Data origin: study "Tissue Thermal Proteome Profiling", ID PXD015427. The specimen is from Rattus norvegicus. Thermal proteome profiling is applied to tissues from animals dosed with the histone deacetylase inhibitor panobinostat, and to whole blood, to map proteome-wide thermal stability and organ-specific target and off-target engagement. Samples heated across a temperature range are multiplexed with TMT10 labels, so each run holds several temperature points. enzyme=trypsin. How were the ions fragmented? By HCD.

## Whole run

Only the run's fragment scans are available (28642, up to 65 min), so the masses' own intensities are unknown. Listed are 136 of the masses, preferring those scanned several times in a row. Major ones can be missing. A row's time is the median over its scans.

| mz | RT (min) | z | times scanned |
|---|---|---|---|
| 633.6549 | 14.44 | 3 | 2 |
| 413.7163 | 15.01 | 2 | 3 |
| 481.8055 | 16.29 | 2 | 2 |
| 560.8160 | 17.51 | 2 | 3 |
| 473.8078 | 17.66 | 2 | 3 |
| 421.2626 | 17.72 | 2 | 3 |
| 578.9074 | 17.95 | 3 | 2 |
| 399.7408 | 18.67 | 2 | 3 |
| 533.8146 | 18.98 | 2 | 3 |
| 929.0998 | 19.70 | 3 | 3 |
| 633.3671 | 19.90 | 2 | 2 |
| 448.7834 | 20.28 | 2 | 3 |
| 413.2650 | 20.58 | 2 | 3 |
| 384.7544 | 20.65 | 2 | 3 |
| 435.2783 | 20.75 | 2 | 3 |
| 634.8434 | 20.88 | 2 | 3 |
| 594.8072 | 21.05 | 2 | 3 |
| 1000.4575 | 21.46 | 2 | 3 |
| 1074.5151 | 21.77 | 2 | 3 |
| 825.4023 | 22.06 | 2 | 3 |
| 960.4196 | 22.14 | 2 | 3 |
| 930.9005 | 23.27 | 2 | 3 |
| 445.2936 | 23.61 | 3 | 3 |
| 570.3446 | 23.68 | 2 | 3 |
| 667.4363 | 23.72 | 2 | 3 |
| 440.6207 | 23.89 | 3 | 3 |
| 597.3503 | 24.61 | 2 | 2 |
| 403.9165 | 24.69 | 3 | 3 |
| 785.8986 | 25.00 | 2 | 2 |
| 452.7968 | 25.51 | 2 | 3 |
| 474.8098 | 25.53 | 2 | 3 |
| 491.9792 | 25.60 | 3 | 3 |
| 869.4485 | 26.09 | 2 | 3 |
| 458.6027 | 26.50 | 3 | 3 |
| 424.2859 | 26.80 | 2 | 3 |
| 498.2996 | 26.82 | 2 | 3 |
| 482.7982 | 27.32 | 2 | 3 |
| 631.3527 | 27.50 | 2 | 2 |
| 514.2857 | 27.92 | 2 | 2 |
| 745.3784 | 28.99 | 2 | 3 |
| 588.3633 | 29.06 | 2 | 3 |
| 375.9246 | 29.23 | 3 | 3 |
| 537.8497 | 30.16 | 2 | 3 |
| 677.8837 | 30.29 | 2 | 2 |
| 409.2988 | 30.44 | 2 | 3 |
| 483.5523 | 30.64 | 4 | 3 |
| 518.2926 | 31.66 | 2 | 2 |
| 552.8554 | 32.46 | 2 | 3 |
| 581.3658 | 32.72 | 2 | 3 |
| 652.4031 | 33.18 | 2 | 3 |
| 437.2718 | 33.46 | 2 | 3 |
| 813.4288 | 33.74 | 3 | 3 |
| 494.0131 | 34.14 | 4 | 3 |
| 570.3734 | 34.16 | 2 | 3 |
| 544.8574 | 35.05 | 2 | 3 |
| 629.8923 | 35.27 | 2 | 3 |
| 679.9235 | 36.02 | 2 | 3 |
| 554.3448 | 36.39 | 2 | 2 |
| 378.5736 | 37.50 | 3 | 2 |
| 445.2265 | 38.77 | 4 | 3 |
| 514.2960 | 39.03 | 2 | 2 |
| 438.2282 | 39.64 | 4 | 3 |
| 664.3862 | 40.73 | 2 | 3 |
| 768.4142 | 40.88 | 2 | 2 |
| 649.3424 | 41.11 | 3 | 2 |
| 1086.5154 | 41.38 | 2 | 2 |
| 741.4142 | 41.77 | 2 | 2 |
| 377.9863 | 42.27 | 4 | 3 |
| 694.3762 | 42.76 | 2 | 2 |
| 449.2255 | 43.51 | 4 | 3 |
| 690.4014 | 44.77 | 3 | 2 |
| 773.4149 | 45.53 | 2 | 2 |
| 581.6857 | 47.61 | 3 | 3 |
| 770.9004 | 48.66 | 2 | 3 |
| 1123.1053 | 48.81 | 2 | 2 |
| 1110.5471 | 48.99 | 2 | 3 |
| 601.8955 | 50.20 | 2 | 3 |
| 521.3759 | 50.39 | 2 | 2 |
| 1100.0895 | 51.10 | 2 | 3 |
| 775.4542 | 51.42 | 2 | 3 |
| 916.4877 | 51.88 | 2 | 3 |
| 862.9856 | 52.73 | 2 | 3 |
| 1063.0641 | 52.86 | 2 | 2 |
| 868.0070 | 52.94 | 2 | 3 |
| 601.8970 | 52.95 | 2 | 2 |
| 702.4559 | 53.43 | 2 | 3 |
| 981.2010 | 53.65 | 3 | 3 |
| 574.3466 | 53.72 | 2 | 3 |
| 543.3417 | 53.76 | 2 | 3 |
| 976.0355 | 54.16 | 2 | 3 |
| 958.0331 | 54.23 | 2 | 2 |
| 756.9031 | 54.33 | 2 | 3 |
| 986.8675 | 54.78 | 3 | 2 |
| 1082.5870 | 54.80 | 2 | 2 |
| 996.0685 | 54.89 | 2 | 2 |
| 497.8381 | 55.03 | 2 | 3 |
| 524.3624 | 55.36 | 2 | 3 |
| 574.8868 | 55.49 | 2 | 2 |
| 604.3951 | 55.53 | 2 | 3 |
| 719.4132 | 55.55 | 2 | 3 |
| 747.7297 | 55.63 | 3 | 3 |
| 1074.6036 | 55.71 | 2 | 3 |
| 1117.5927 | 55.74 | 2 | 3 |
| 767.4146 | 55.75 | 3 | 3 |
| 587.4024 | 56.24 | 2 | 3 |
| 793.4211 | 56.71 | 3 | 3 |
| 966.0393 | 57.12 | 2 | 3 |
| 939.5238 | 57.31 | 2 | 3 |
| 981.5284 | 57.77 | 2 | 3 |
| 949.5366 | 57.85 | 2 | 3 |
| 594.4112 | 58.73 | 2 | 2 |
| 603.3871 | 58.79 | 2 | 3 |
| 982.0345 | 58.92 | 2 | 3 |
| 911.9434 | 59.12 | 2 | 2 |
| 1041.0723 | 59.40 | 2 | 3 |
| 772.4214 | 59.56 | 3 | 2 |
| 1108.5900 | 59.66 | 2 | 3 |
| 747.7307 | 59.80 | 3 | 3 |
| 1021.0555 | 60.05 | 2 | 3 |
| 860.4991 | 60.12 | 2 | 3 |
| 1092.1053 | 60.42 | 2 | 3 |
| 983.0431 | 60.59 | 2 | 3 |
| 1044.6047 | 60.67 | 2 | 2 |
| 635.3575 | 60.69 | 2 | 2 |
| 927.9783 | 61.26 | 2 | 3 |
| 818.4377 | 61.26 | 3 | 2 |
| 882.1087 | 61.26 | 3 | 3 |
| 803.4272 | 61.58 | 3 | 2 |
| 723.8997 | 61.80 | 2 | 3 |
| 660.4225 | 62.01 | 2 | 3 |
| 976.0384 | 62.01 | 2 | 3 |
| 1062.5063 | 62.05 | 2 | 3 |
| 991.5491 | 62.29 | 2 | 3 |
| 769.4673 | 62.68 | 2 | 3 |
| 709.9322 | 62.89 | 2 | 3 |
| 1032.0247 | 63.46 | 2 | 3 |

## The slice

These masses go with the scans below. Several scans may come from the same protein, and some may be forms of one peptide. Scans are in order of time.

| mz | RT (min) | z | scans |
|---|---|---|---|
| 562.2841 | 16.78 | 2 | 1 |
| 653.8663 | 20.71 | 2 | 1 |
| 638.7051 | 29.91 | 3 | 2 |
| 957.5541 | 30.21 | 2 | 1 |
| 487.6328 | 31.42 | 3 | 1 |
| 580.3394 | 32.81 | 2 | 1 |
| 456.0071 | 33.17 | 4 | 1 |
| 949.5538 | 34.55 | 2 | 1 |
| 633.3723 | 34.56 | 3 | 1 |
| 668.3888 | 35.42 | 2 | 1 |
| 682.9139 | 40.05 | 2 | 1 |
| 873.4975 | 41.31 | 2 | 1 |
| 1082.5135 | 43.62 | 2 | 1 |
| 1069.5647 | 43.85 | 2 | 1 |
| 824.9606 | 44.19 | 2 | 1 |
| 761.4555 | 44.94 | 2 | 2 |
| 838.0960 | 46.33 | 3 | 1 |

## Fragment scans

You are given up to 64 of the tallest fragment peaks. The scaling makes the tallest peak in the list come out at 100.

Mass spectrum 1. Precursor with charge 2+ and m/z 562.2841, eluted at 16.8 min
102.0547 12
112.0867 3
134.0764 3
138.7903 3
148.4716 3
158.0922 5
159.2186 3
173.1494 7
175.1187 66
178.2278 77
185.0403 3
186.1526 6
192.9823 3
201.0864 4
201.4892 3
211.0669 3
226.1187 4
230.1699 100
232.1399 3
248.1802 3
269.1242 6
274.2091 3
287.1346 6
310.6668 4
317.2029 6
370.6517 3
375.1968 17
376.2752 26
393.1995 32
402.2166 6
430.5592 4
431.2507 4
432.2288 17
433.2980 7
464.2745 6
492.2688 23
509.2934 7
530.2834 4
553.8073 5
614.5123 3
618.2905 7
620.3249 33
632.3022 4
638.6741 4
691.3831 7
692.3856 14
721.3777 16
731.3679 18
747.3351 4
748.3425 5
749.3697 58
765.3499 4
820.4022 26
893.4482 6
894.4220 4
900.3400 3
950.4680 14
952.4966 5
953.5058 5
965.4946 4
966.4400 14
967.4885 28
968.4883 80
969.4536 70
Fragment assignments: y1 175.1187 | y3 375.1968 | y5 632.3022 | y6 731.3679 | b1 393.1995 | b2 492.2688 | b3 620.3249 | b4 749.3697 | b5 820.4022 | y1-NH3 158.0922 | y2-NH3 287.1346 | a2 464.2745 | a4 721.3777 | immonium E 102.0547 | immonium R-NH3 112.0867 | cleaved tag 230.1699
Best hit: [+229.1629]-M[+31.9898]VQEAER, 90%
Protein: Heat shock-related 70 kDa protein 2 (Hspa2, P14659) (or a close relative)

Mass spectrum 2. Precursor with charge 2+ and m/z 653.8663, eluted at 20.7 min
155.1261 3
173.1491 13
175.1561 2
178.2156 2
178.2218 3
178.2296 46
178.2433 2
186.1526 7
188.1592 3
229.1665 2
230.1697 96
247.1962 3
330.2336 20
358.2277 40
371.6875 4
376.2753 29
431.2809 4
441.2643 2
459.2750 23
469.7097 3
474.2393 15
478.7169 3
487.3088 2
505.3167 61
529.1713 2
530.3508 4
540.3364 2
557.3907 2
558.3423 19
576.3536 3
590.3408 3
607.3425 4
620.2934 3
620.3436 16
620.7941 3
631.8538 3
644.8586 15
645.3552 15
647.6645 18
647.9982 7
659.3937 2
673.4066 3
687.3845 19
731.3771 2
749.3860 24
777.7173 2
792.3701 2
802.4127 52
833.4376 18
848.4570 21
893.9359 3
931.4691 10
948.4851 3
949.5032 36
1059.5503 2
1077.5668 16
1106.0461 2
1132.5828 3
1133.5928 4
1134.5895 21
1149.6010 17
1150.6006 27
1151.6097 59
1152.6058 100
Fragment assignments: y1 376.2753 | y2 505.3167 | y3 620.3436 | y4 749.3860 | y5 848.4570 | y6 949.5032 | b1 358.2277 | b2 459.2750 | b3 558.3423 | b4 687.3845 | b5 802.4127 | y2-H2O 487.3088 | y4-H2O 731.3771 | b2-H2O 441.2643 | b3-H2O 540.3364 | a1 330.2336 | a2 431.2809 | a3 530.3508 | a4 659.3937 | p-H2O²⁺ 644.8586 | p-NH3²⁺ 645.3552 | cleaved tag 230.1697
Best hit: [+229.1629]-QTVEDEK[+229.1629], 99%
Protein: Heat shock-related 70 kDa protein 2 (Hspa2, P14659)

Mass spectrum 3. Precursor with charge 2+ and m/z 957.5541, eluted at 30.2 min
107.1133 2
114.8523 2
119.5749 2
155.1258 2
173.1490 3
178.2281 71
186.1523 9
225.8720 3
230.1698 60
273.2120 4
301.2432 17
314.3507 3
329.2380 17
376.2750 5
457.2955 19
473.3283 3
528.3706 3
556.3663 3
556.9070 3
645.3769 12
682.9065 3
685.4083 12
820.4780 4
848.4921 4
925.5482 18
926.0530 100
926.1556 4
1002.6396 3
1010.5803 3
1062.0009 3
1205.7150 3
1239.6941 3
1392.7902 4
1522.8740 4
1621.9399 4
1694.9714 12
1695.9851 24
Fragment assignments: y1 376.2750 | b1 329.2380 | b2 457.2955 | b3 556.3663 | b4 685.4083 | b6 1205.7150 | y4-CH4SO 645.3769 | y5-CH4SO 1002.6396 | a1 301.2432 | a3 528.3706 | p-CH4SO²⁺ 925.5482 | cleaved tag 230.1698
Best hit: [+229.1629]-VQVEYK[+229.1629]GEM[+15.9949]K[+229.1629], 99%
Protein: Heat shock-related 70 kDa protein 2 (Hspa2, P14659)

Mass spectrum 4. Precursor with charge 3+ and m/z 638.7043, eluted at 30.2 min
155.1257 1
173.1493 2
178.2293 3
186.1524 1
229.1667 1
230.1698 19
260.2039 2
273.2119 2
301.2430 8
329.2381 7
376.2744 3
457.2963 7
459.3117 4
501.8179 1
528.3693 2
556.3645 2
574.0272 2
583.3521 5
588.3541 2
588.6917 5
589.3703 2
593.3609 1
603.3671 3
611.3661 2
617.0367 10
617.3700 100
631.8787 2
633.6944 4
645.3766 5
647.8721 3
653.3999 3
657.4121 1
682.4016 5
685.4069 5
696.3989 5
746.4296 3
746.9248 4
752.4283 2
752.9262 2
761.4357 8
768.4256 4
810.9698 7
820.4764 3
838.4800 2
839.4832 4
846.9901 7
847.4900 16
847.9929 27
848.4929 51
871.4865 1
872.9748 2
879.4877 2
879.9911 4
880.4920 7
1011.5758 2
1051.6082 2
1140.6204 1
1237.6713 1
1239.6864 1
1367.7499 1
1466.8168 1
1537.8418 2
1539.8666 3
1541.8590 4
The same neutral mass as scan 3, at another charge and at about the same time. Shared peaks include scan 3's b1, b2, b3, b4 and y1.
Fragment assignments: y1 376.2744 | b1 329.2381 | b2 457.2963 | b3 556.3645 | b4 685.4069 | b6²⁺ 603.3671 | b7²⁺ 631.8787 | b8²⁺ 696.3989 | y2-CH4SO 459.3117 | y3-CH4SO 588.3541 | y4-CH4SO 645.3766 | a1 301.2430 | a3 528.3693 | a4 657.4121 | p-CH4SO³⁺ 617.3700 | cleaved tag 230.1698
Best hit: [+229.1629]-VQVEYK[+229.1629]GEM[+15.9949]K[+229.1629], 90%
Protein: Heat shock-related 70 kDa protein 2 (Hspa2, P14659)

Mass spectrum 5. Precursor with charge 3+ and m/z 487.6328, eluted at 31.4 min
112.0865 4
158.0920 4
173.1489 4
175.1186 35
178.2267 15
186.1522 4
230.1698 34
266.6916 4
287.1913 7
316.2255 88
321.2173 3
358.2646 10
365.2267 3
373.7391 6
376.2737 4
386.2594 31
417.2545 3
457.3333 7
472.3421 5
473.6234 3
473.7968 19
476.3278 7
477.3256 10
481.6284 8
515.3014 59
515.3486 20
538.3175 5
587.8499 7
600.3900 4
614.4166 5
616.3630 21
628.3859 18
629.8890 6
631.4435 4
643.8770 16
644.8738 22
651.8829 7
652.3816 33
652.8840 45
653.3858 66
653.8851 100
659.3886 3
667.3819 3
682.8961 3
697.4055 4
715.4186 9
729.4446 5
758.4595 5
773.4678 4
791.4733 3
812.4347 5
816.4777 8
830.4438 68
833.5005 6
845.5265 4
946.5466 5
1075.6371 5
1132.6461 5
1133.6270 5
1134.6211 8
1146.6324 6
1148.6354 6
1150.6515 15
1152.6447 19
Fragment assignments: y1 175.1186 | y2²⁺ 266.6916 | y3 631.4435 | y3²⁺ 316.2255 | y4²⁺ 373.7391 | y5 833.5005 | y5²⁺ 417.2545 | y6²⁺ 473.7968 | y7 1075.6371 | y7²⁺ 538.3175 | y8²⁺ 587.8499 | b1 287.1913 | b2 386.2594 | b3 515.3014 | b4 628.3859 | b5 715.4186 | b6 830.4438 | y1-NH3 158.0920 | y2-NH3 515.3486 | y3-NH3 614.4166 | y4-NH3 729.4446 | y4-NH3²⁺ 365.2267 | y5-NH3 816.4777 | b5-H2O 697.4055 | b6-H2O 812.4347 | a2 358.2646 | a4 600.3900 | p-H2O³⁺ 481.6284 | int VK[+229.1629] 457.3333 | int SDVK[+229.1629] 659.3886 | immonium R-NH3 112.0865 | cleaved tag 230.1698
Best hit: [+229.1629]-GVELSDVK[+229.1629]R, 99%
Protein: Complement component C9 (C9, Q62930)

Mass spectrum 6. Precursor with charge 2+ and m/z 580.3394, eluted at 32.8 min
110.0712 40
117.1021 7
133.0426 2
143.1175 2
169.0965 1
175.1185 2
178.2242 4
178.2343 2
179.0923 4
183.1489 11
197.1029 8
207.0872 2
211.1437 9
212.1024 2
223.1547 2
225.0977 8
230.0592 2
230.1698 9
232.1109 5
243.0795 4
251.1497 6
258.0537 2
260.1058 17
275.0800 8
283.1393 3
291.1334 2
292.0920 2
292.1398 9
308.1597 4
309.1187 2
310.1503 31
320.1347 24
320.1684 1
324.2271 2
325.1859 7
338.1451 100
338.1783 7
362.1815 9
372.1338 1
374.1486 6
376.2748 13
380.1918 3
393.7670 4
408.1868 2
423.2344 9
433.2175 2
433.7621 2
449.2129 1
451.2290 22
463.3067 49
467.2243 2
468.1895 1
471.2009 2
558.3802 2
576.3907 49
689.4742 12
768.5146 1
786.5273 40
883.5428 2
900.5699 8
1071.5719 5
Fragment assignments: y1 376.2748 | y2 463.3067 | y3 576.3907 | y4 689.4742 | y5 786.5273 | y5²⁺ 393.7670 | y6 900.5699 | b2 260.1058 | b3 374.1486 | b4 471.2009 | y3-H2O 558.3802 | y5-H2O 768.5146 | y6-NH3 883.5428 | a2 232.1109 | int PII 324.2271 | int NPI 325.1859 | int C[+57.0215]NP 372.1338 | immonium C(cam) 133.0426 | cleaved tag 230.1698
Best hit: VC[+57.0215]NPIISK[+229.1629], 99%
Protein: Heat shock-related 70 kDa protein 2 (Hspa2, P14659)

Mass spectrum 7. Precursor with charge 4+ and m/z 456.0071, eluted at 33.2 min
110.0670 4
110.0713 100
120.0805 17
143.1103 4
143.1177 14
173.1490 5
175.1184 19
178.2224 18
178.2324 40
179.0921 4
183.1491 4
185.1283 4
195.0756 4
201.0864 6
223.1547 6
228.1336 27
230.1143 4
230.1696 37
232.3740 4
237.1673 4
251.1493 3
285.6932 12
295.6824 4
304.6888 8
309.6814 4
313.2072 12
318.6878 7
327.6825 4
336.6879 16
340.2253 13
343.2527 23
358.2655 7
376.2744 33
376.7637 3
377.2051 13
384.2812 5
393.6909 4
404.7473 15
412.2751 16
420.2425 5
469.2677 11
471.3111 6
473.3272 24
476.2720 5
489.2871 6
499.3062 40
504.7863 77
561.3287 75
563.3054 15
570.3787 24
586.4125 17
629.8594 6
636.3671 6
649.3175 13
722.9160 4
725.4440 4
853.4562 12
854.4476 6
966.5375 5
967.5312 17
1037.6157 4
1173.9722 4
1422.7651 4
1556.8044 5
Fragment assignments: y1 175.1184 | y3²⁺ 340.2253 | y4²⁺ 404.7473 | y5²⁺ 469.2677 | y6²⁺ 504.7863 | y7²⁺ 561.3287 | y8²⁺ 629.8594 | y8³⁺ 420.2425 | b1 377.2051 | b2 476.2720 | b3 563.3054 | b2-CH4SO 412.2751 | b3-CH4SO 499.3062 | b4-CH4SO 636.3671 | int LA 185.1283 | int AE 201.0864 | int HL-CO 223.1547 | int HL 251.1493 | immonium H 110.0713 | immonium F 120.0805 | cleaved tag 230.1696
Best hit: [+229.1629]-M[+15.9949]VSHLAEEFK[+229.1629]R, 99%
Protein: Heat shock-related 70 kDa protein 2 (Hspa2, P14659)

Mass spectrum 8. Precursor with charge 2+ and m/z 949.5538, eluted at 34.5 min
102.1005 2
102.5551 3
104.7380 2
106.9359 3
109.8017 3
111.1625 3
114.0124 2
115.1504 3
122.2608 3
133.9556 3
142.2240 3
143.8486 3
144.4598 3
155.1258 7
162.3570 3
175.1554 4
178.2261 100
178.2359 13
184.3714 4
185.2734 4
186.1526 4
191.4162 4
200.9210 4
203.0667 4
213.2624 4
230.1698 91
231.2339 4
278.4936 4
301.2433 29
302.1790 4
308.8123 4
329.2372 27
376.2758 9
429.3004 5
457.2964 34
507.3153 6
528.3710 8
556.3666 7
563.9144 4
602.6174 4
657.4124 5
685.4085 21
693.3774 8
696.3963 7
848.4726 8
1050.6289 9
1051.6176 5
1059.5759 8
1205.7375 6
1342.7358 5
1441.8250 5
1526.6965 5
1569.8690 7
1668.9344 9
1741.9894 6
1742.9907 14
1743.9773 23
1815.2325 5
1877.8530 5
Compared with scan 4, the neutral mass is about 16.00 Da lighter. The peaks in common include that scan's b1, b2, b3, b4, b8²⁺ and y1.
Fragment assignments: y1 376.2758 | y2 507.3153 | y4 693.3774 | y5 1050.6289 | y7 1342.7358 | y8 1441.8250 | y9 1569.8690 | b1 329.2372 | b2 457.2964 | b3 556.3666 | b4 685.4085 | b5 848.4726 | b6 1205.7375 | b8²⁺ 696.3963 | a1 301.2433 | a2 429.3004 | a3 528.3710 | a4 657.4124 | cleaved tag 230.1698
Best hit: [+229.1629]-VQVEYK[+229.1629]GEMK[+229.1629], 99%
Protein: Heat shock-related 70 kDa protein 2 (Hspa2, P14659)

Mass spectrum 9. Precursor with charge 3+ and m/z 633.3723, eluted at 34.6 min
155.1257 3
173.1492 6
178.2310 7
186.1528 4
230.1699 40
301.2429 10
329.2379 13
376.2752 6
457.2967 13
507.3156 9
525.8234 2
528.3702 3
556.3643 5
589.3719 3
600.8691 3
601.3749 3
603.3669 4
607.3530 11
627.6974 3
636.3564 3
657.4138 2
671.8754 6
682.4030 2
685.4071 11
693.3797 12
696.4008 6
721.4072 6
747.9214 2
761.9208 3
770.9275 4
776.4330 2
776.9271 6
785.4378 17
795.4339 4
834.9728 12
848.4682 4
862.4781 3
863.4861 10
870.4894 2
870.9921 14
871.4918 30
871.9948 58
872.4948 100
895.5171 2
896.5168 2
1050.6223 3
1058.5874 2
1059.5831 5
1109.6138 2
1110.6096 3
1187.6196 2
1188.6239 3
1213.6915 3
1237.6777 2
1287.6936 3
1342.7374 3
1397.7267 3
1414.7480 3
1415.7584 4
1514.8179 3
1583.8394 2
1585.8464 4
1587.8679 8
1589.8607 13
The same neutral mass as scan 8, in a different charge state and at about the same time. Shared peaks include that scan's b3, b4, b5, b8²⁺, y1, y2, y4 and y7.
Fragment assignments: y1 376.2752 | y2 507.3156 | y3 636.3564 | y4 693.3797 | y5²⁺ 525.8234 | y6 1213.6915 | y6²⁺ 607.3530 | y7 1342.7374 | y7²⁺ 671.8754 | y8²⁺ 721.4072 | y9²⁺ 785.4378 | b1 329.2379 | b2 457.2967 | b3 556.3643 | b4 685.4071 | b5 848.4682 | b6²⁺ 603.3669 | b8²⁺ 696.4008 | b9²⁺ 761.9208 | y9-H2O²⁺ 776.4330 | y9-NH3²⁺ 776.9271 | a1 301.2429 | a3 528.3702 | a4 657.4138 | p-NH3³⁺ 627.6974 | cleaved tag 230.1699
Best hit: [+229.1629]-VQVEYK[+229.1629]GEMK[+229.1629], 99%
Protein: Heat shock-related 70 kDa protein 2 (Hspa2, P14659)

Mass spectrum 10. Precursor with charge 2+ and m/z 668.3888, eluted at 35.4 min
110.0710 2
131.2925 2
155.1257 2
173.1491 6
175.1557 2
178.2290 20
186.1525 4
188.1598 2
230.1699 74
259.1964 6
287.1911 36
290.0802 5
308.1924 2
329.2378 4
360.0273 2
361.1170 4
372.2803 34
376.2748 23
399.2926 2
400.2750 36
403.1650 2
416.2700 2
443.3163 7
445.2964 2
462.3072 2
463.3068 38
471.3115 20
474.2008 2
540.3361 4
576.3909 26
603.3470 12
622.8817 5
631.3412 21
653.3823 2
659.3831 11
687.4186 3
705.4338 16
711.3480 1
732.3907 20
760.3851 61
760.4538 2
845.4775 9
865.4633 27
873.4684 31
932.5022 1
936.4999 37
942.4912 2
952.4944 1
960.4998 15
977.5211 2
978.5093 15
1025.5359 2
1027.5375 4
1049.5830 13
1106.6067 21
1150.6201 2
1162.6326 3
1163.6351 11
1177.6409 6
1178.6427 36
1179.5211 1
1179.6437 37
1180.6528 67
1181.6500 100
Fragment assignments: y1 376.2748 | y2 463.3068 | y3 576.3909 | y4 705.4338 | y5 865.4633 | y6 936.4999 | y7 1049.5830 | b1 287.1911 | b2 400.2750 | b3 471.3115 | b4 631.3412 | b5 760.3851 | b6 873.4684 | b7 960.4998 | y2-H2O 445.2964 | y4-H2O 687.4186 | b7-H2O 942.4912 | a1 259.1964 | a2 372.2803 | a3 443.3163 | a4 603.3470 | a5 732.3907 | a6 845.4775 | a7 932.5022 | p-H2O²⁺ 659.3831 | int C[+57.0215]E 290.0802 | int AC[+57.0215]E 361.1170 | int C[+57.0215]EI 403.1650 | int IAC[+57.0215]E 474.2008 | cleaved tag 230.1699
Best hit: [+229.1629]-GIAC[+57.0215]EISK[+229.1629], 99%
Protein: Complement component C9 (C9, Q62930)

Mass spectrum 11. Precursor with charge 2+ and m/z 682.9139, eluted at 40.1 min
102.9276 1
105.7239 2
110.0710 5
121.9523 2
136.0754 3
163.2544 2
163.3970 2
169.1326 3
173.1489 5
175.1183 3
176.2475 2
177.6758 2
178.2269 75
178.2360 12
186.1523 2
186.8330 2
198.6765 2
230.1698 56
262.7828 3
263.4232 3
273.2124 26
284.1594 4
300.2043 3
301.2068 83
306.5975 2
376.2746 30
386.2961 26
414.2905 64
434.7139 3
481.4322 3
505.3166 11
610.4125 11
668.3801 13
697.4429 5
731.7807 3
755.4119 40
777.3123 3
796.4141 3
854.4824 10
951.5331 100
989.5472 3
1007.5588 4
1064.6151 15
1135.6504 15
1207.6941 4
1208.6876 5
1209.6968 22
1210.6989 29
Fragment assignments: y1 376.2746 | y2 505.3166 | y3 668.3801 | y4 755.4119 | y5 854.4824 | y6 951.5331 | y7 1064.6151 | b1 301.2068 | b2 414.2905 | b4 610.4125 | b5 697.4429 | b7 989.5472 | a1 273.2124 | a2 386.2961 | int PVS 284.1594 | immonium Y 136.0754 | cleaved tag 230.1698
Best hit: [+229.1629]-ALPVSYEK[+229.1629], 99%
Protein: Complement component C9 (C9, Q62930)

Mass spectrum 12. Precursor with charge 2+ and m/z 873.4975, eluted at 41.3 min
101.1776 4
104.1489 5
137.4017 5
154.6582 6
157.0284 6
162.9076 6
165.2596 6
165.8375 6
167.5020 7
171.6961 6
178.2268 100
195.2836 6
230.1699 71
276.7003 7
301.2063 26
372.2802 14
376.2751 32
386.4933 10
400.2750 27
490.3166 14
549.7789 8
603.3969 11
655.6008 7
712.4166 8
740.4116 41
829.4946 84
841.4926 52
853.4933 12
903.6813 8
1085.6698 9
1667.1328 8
Fragment assignments: y1 376.2751 | y2 490.3166 | y3 603.3969 | y5 829.4946 | b1 301.2063 | b2 400.2750 | b5-CH4SO 740.4116 | b6-CH4SO 853.4933 | a2 372.2802 | p-CH4SO²⁺ 841.4926 | cleaved tag 230.1699
Best hit: [+229.1629]-AVM[+15.9949]EQIPEINK[+229.1629], 99%
Protein: Exportin-5 (Xpo5, A0A8I6AKL8)

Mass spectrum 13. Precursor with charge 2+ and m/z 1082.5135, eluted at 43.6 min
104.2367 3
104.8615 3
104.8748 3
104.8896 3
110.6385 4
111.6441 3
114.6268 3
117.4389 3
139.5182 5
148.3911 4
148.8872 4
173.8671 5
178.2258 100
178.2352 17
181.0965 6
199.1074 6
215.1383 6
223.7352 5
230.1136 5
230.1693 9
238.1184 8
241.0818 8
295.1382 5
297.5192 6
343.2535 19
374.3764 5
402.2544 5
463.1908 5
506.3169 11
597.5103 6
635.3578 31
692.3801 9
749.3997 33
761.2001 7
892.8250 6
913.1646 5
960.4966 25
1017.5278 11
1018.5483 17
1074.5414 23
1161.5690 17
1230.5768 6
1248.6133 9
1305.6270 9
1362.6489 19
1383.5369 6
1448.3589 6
Fragment assignments: b1 343.2535 | b2 506.3169 | b3 635.3578 | b4 692.3801 | b5 749.3997 | b8 960.4966 | b9 1017.5278 | b10 1074.5414 | b11 1161.5690 | b12 1248.6133 | b13 1305.6270 | b14 1362.6489 | int PT-H2O 181.0965 | int PT 199.1074 | int TI 215.1383 | cleaved tag 230.1693
Best hit: [+229.1629]-LYQ[+0.9840]GGPGGGGSSGGPTIEEVD, 99%
Protein: Heat shock-related 70 kDa protein 2 (Hspa2, P14659)

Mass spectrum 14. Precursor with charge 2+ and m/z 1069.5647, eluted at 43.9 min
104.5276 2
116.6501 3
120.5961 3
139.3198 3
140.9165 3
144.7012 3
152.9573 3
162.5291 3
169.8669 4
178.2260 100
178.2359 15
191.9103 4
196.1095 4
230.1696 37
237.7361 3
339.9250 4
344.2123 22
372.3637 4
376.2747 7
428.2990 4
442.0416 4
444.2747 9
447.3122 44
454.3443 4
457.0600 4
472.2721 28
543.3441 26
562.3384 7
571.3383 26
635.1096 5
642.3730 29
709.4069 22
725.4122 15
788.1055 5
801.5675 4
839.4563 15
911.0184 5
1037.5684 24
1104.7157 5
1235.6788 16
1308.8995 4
Fragment assignments: y1 376.2747 | y2 447.3122 | y3 562.3384 | y4 709.4069 | y9 1235.6788 | b1 344.2123 | b2 472.2721 | b3 571.3383 | b4 642.3730 | b5-CH4SO 725.4122 | b6-CH4SO 839.4563 | a2 444.2747 | a3 543.3441 | p-CH4SO²⁺ 1037.5684 | cleaved tag 230.1696
Best hit: [+229.1629]-NQVAM[+15.9949]NPTNTIFDAK[+229.1629], 99%
Protein: Heat shock-related 70 kDa protein 2 (Hspa2, P14659)

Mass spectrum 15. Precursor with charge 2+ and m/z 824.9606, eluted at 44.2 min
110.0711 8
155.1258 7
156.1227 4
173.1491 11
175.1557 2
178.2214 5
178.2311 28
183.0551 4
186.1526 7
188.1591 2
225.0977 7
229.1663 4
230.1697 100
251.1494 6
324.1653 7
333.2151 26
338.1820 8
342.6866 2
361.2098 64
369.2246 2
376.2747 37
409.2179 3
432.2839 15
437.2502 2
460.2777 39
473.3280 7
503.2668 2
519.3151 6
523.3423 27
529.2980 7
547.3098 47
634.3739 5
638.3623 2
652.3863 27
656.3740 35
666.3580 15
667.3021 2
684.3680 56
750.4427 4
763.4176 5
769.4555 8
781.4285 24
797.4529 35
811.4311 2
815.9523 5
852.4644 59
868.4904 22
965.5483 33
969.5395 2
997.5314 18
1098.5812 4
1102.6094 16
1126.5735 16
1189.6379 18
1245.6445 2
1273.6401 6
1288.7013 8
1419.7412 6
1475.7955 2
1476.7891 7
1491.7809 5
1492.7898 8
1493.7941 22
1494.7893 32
Fragment assignments: y1 376.2747 | y2 523.3423 | y3 652.3863 | y4 781.4285 | y5 852.4644 | y6 965.5483 | y7 1102.6094 | y8 1189.6379 | y9 1288.7013 | b1 361.2098 | b2 460.2777 | b3 547.3098 | b4 684.3680 | b5 797.4529 | b6 868.4904 | b7 997.5314 | b8 1126.5735 | b9 1273.6401 | y3-H2O 634.3739 | y4-H2O 763.4176 | b3-H2O 529.2980 | b4-H2O 666.3580 | a1 333.2151 | a2 432.2839 | a3 519.3151 | a4 656.3740 | a5 769.4555 | a7 969.5395 | a8 1098.5812 | a9 1245.6445 | p-H2O²⁺ 815.9523 | int SH 225.0977 | int HL 251.1494 | int VSH 324.1653 | int SHL 338.1820 | int SHLA 409.2179 | int VSHL 437.2502 | immonium H 110.0711 | cleaved tag 230.1697
Best hit: [+229.1629]-MVSHLAEEFK[+229.1629], 99%
Protein: Heat shock-related 70 kDa protein 2 (Hspa2, P14659)

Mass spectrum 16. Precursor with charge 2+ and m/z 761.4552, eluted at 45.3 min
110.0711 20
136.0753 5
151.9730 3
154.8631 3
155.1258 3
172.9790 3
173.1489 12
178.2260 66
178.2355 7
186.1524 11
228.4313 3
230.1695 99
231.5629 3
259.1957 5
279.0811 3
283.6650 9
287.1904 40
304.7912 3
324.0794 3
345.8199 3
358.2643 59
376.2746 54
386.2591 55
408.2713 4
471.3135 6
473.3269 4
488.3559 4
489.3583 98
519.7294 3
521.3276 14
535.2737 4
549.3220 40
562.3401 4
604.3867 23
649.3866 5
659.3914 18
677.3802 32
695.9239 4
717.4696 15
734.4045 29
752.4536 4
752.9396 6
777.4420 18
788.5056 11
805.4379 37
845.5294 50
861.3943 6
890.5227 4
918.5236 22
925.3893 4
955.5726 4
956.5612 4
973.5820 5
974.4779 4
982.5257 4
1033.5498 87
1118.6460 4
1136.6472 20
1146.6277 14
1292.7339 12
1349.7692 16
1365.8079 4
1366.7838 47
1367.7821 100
Fragment assignments: y1 376.2746 | y2 489.3583 | y3 604.3867 | y4 717.4696 | y5 788.5056 | y6 845.5294 | y7 973.5820 | y8 1136.6472 | b1 287.1904 | b2 386.2591 | b3 549.3220 | b4 677.3802 | b5 734.4045 | b6 805.4379 | b7 918.5236 | b8 1033.5498 | b9 1146.6277 | y7-H2O 955.5726 | y7-NH3 956.5612 | y8-H2O 1118.6460 | a1 259.1957 | a2 358.2643 | a3 521.3276 | a4 649.3866 | a6 777.4420 | a7 890.5227 | p-H2O²⁺ 752.4536 | p-NH3²⁺ 752.9396 | immonium Y 136.0753 | cleaved tag 230.1695
Best hit: [+229.1629]-GVYQGALDLK[+229.1629], 99%
Protein: E3 ubiquitin/ISG15 ligase TRIM25 (Trim25, Q6P7B3)

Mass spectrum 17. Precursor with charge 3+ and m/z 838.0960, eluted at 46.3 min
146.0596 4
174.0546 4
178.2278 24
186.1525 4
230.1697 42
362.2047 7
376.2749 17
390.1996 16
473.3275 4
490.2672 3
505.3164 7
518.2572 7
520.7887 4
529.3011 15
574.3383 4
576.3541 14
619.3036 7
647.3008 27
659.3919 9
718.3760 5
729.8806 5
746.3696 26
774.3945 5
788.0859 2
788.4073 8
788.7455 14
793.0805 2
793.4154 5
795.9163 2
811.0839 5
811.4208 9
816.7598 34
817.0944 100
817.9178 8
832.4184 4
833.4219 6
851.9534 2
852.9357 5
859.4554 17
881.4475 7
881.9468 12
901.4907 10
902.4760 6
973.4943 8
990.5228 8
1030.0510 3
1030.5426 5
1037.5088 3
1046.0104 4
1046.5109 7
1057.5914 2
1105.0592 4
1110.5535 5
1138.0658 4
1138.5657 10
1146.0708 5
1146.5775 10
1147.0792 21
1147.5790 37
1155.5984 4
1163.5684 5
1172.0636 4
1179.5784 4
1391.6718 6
Fragment assignments: y1 376.2749 | y2 505.3164 | y3 576.3541 | b1 390.1996 | b2 518.2572 | b3 647.3008 | b4 746.3696 | b5 859.4554 | b6 973.4943 | b7 1163.5684 | b9 1391.6718 | b10²⁺ 774.3945 | y4-CH4SO 659.3919 | y6-CH4SO 901.4907 | y7-CH4SO 1057.5914 | a2 490.2672 | a3 619.3036 | a4 718.3760 | p-CH4SO³⁺ 816.7598 | p-NH3³⁺ 832.4184 | cleaved tag 230.1697
Best hit: [+229.1629]-C[+57.0215]QEVINW[+3.9949]LDRNQM[+15.9949]AEK[+229.1629], 90%
Protein: Heat shock-related 70 kDa protein 2 (Hspa2, P14659)

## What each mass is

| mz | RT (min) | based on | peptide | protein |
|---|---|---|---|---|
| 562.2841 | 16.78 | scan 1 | [+229.1629]-M[+31.9898]VQEAER | Hspa2 (or a close relative) |
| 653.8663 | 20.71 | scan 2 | [+229.1629]-QTVEDEK[+229.1629] | Hspa2 |
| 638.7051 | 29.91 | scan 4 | [+229.1629]-VQVEYK[+229.1629]GEM[+15.9949]K[+229.1629] | Hspa2 |
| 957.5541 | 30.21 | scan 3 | [+229.1629]-VQVEYK[+229.1629]GEM[+15.9949]K[+229.1629] | Hspa2 |
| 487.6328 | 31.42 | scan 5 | [+229.1629]-GVELSDVK[+229.1629]R | C9 |
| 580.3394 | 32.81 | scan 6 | VC[+57.0215]NPIISK[+229.1629] | Hspa2 |
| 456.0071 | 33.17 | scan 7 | [+229.1629]-M[+15.9949]VSHLAEEFK[+229.1629]R | Hspa2 |
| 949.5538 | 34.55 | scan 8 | [+229.1629]-VQVEYK[+229.1629]GEMK[+229.1629] | Hspa2 |
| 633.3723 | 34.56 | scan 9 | [+229.1629]-VQVEYK[+229.1629]GEMK[+229.1629] | Hspa2 |
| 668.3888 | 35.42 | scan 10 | [+229.1629]-GIAC[+57.0215]EISK[+229.1629] | C9 |
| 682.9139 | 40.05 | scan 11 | [+229.1629]-ALPVSYEK[+229.1629] | C9 |
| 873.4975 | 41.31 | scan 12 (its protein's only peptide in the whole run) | [+229.1629]-AVM[+15.9949]EQIPEINK[+229.1629] | Xpo5 (rests on one peptide) |
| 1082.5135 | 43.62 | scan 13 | [+229.1629]-LYQ[+0.9840]GGPGGGGSSGGPTIEEVD | Hspa2 |
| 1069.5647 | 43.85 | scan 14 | [+229.1629]-NQVAM[+15.9949]NPTNTIFDAK[+229.1629] | Hspa2 |
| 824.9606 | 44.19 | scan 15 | [+229.1629]-MVSHLAEEFK[+229.1629] | Hspa2 |
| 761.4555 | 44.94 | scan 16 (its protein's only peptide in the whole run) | [+229.1629]-GVYQGALDLK[+229.1629] | Trim25 (rests on one peptide) |
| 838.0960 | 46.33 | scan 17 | [+229.1629]-C[+57.0215]QEVINW[+3.9949]LDRNQM[+15.9949]AEK[+229.1629] | Hspa2 |

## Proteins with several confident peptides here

- Scans 1, 2, 3, 4, 6, 7, 8, 9, 13, 14, 15 and 17: 9 peptides of Heat shock-related 70 kDa protein 2 (Hspa2, P14659). These scans cover residues 58-72, 104-113, 240-250, 521-527, 554-560, 577-592 and 605-633 of its 633 residues. 1 of the peptides could also come from a close relative.
- Scans 5, 10 and 11: 3 peptides of Complement component C9 (C9, Q62930). These scans cover residues 327-334, 373-381 and 545-552 of its 554 residues.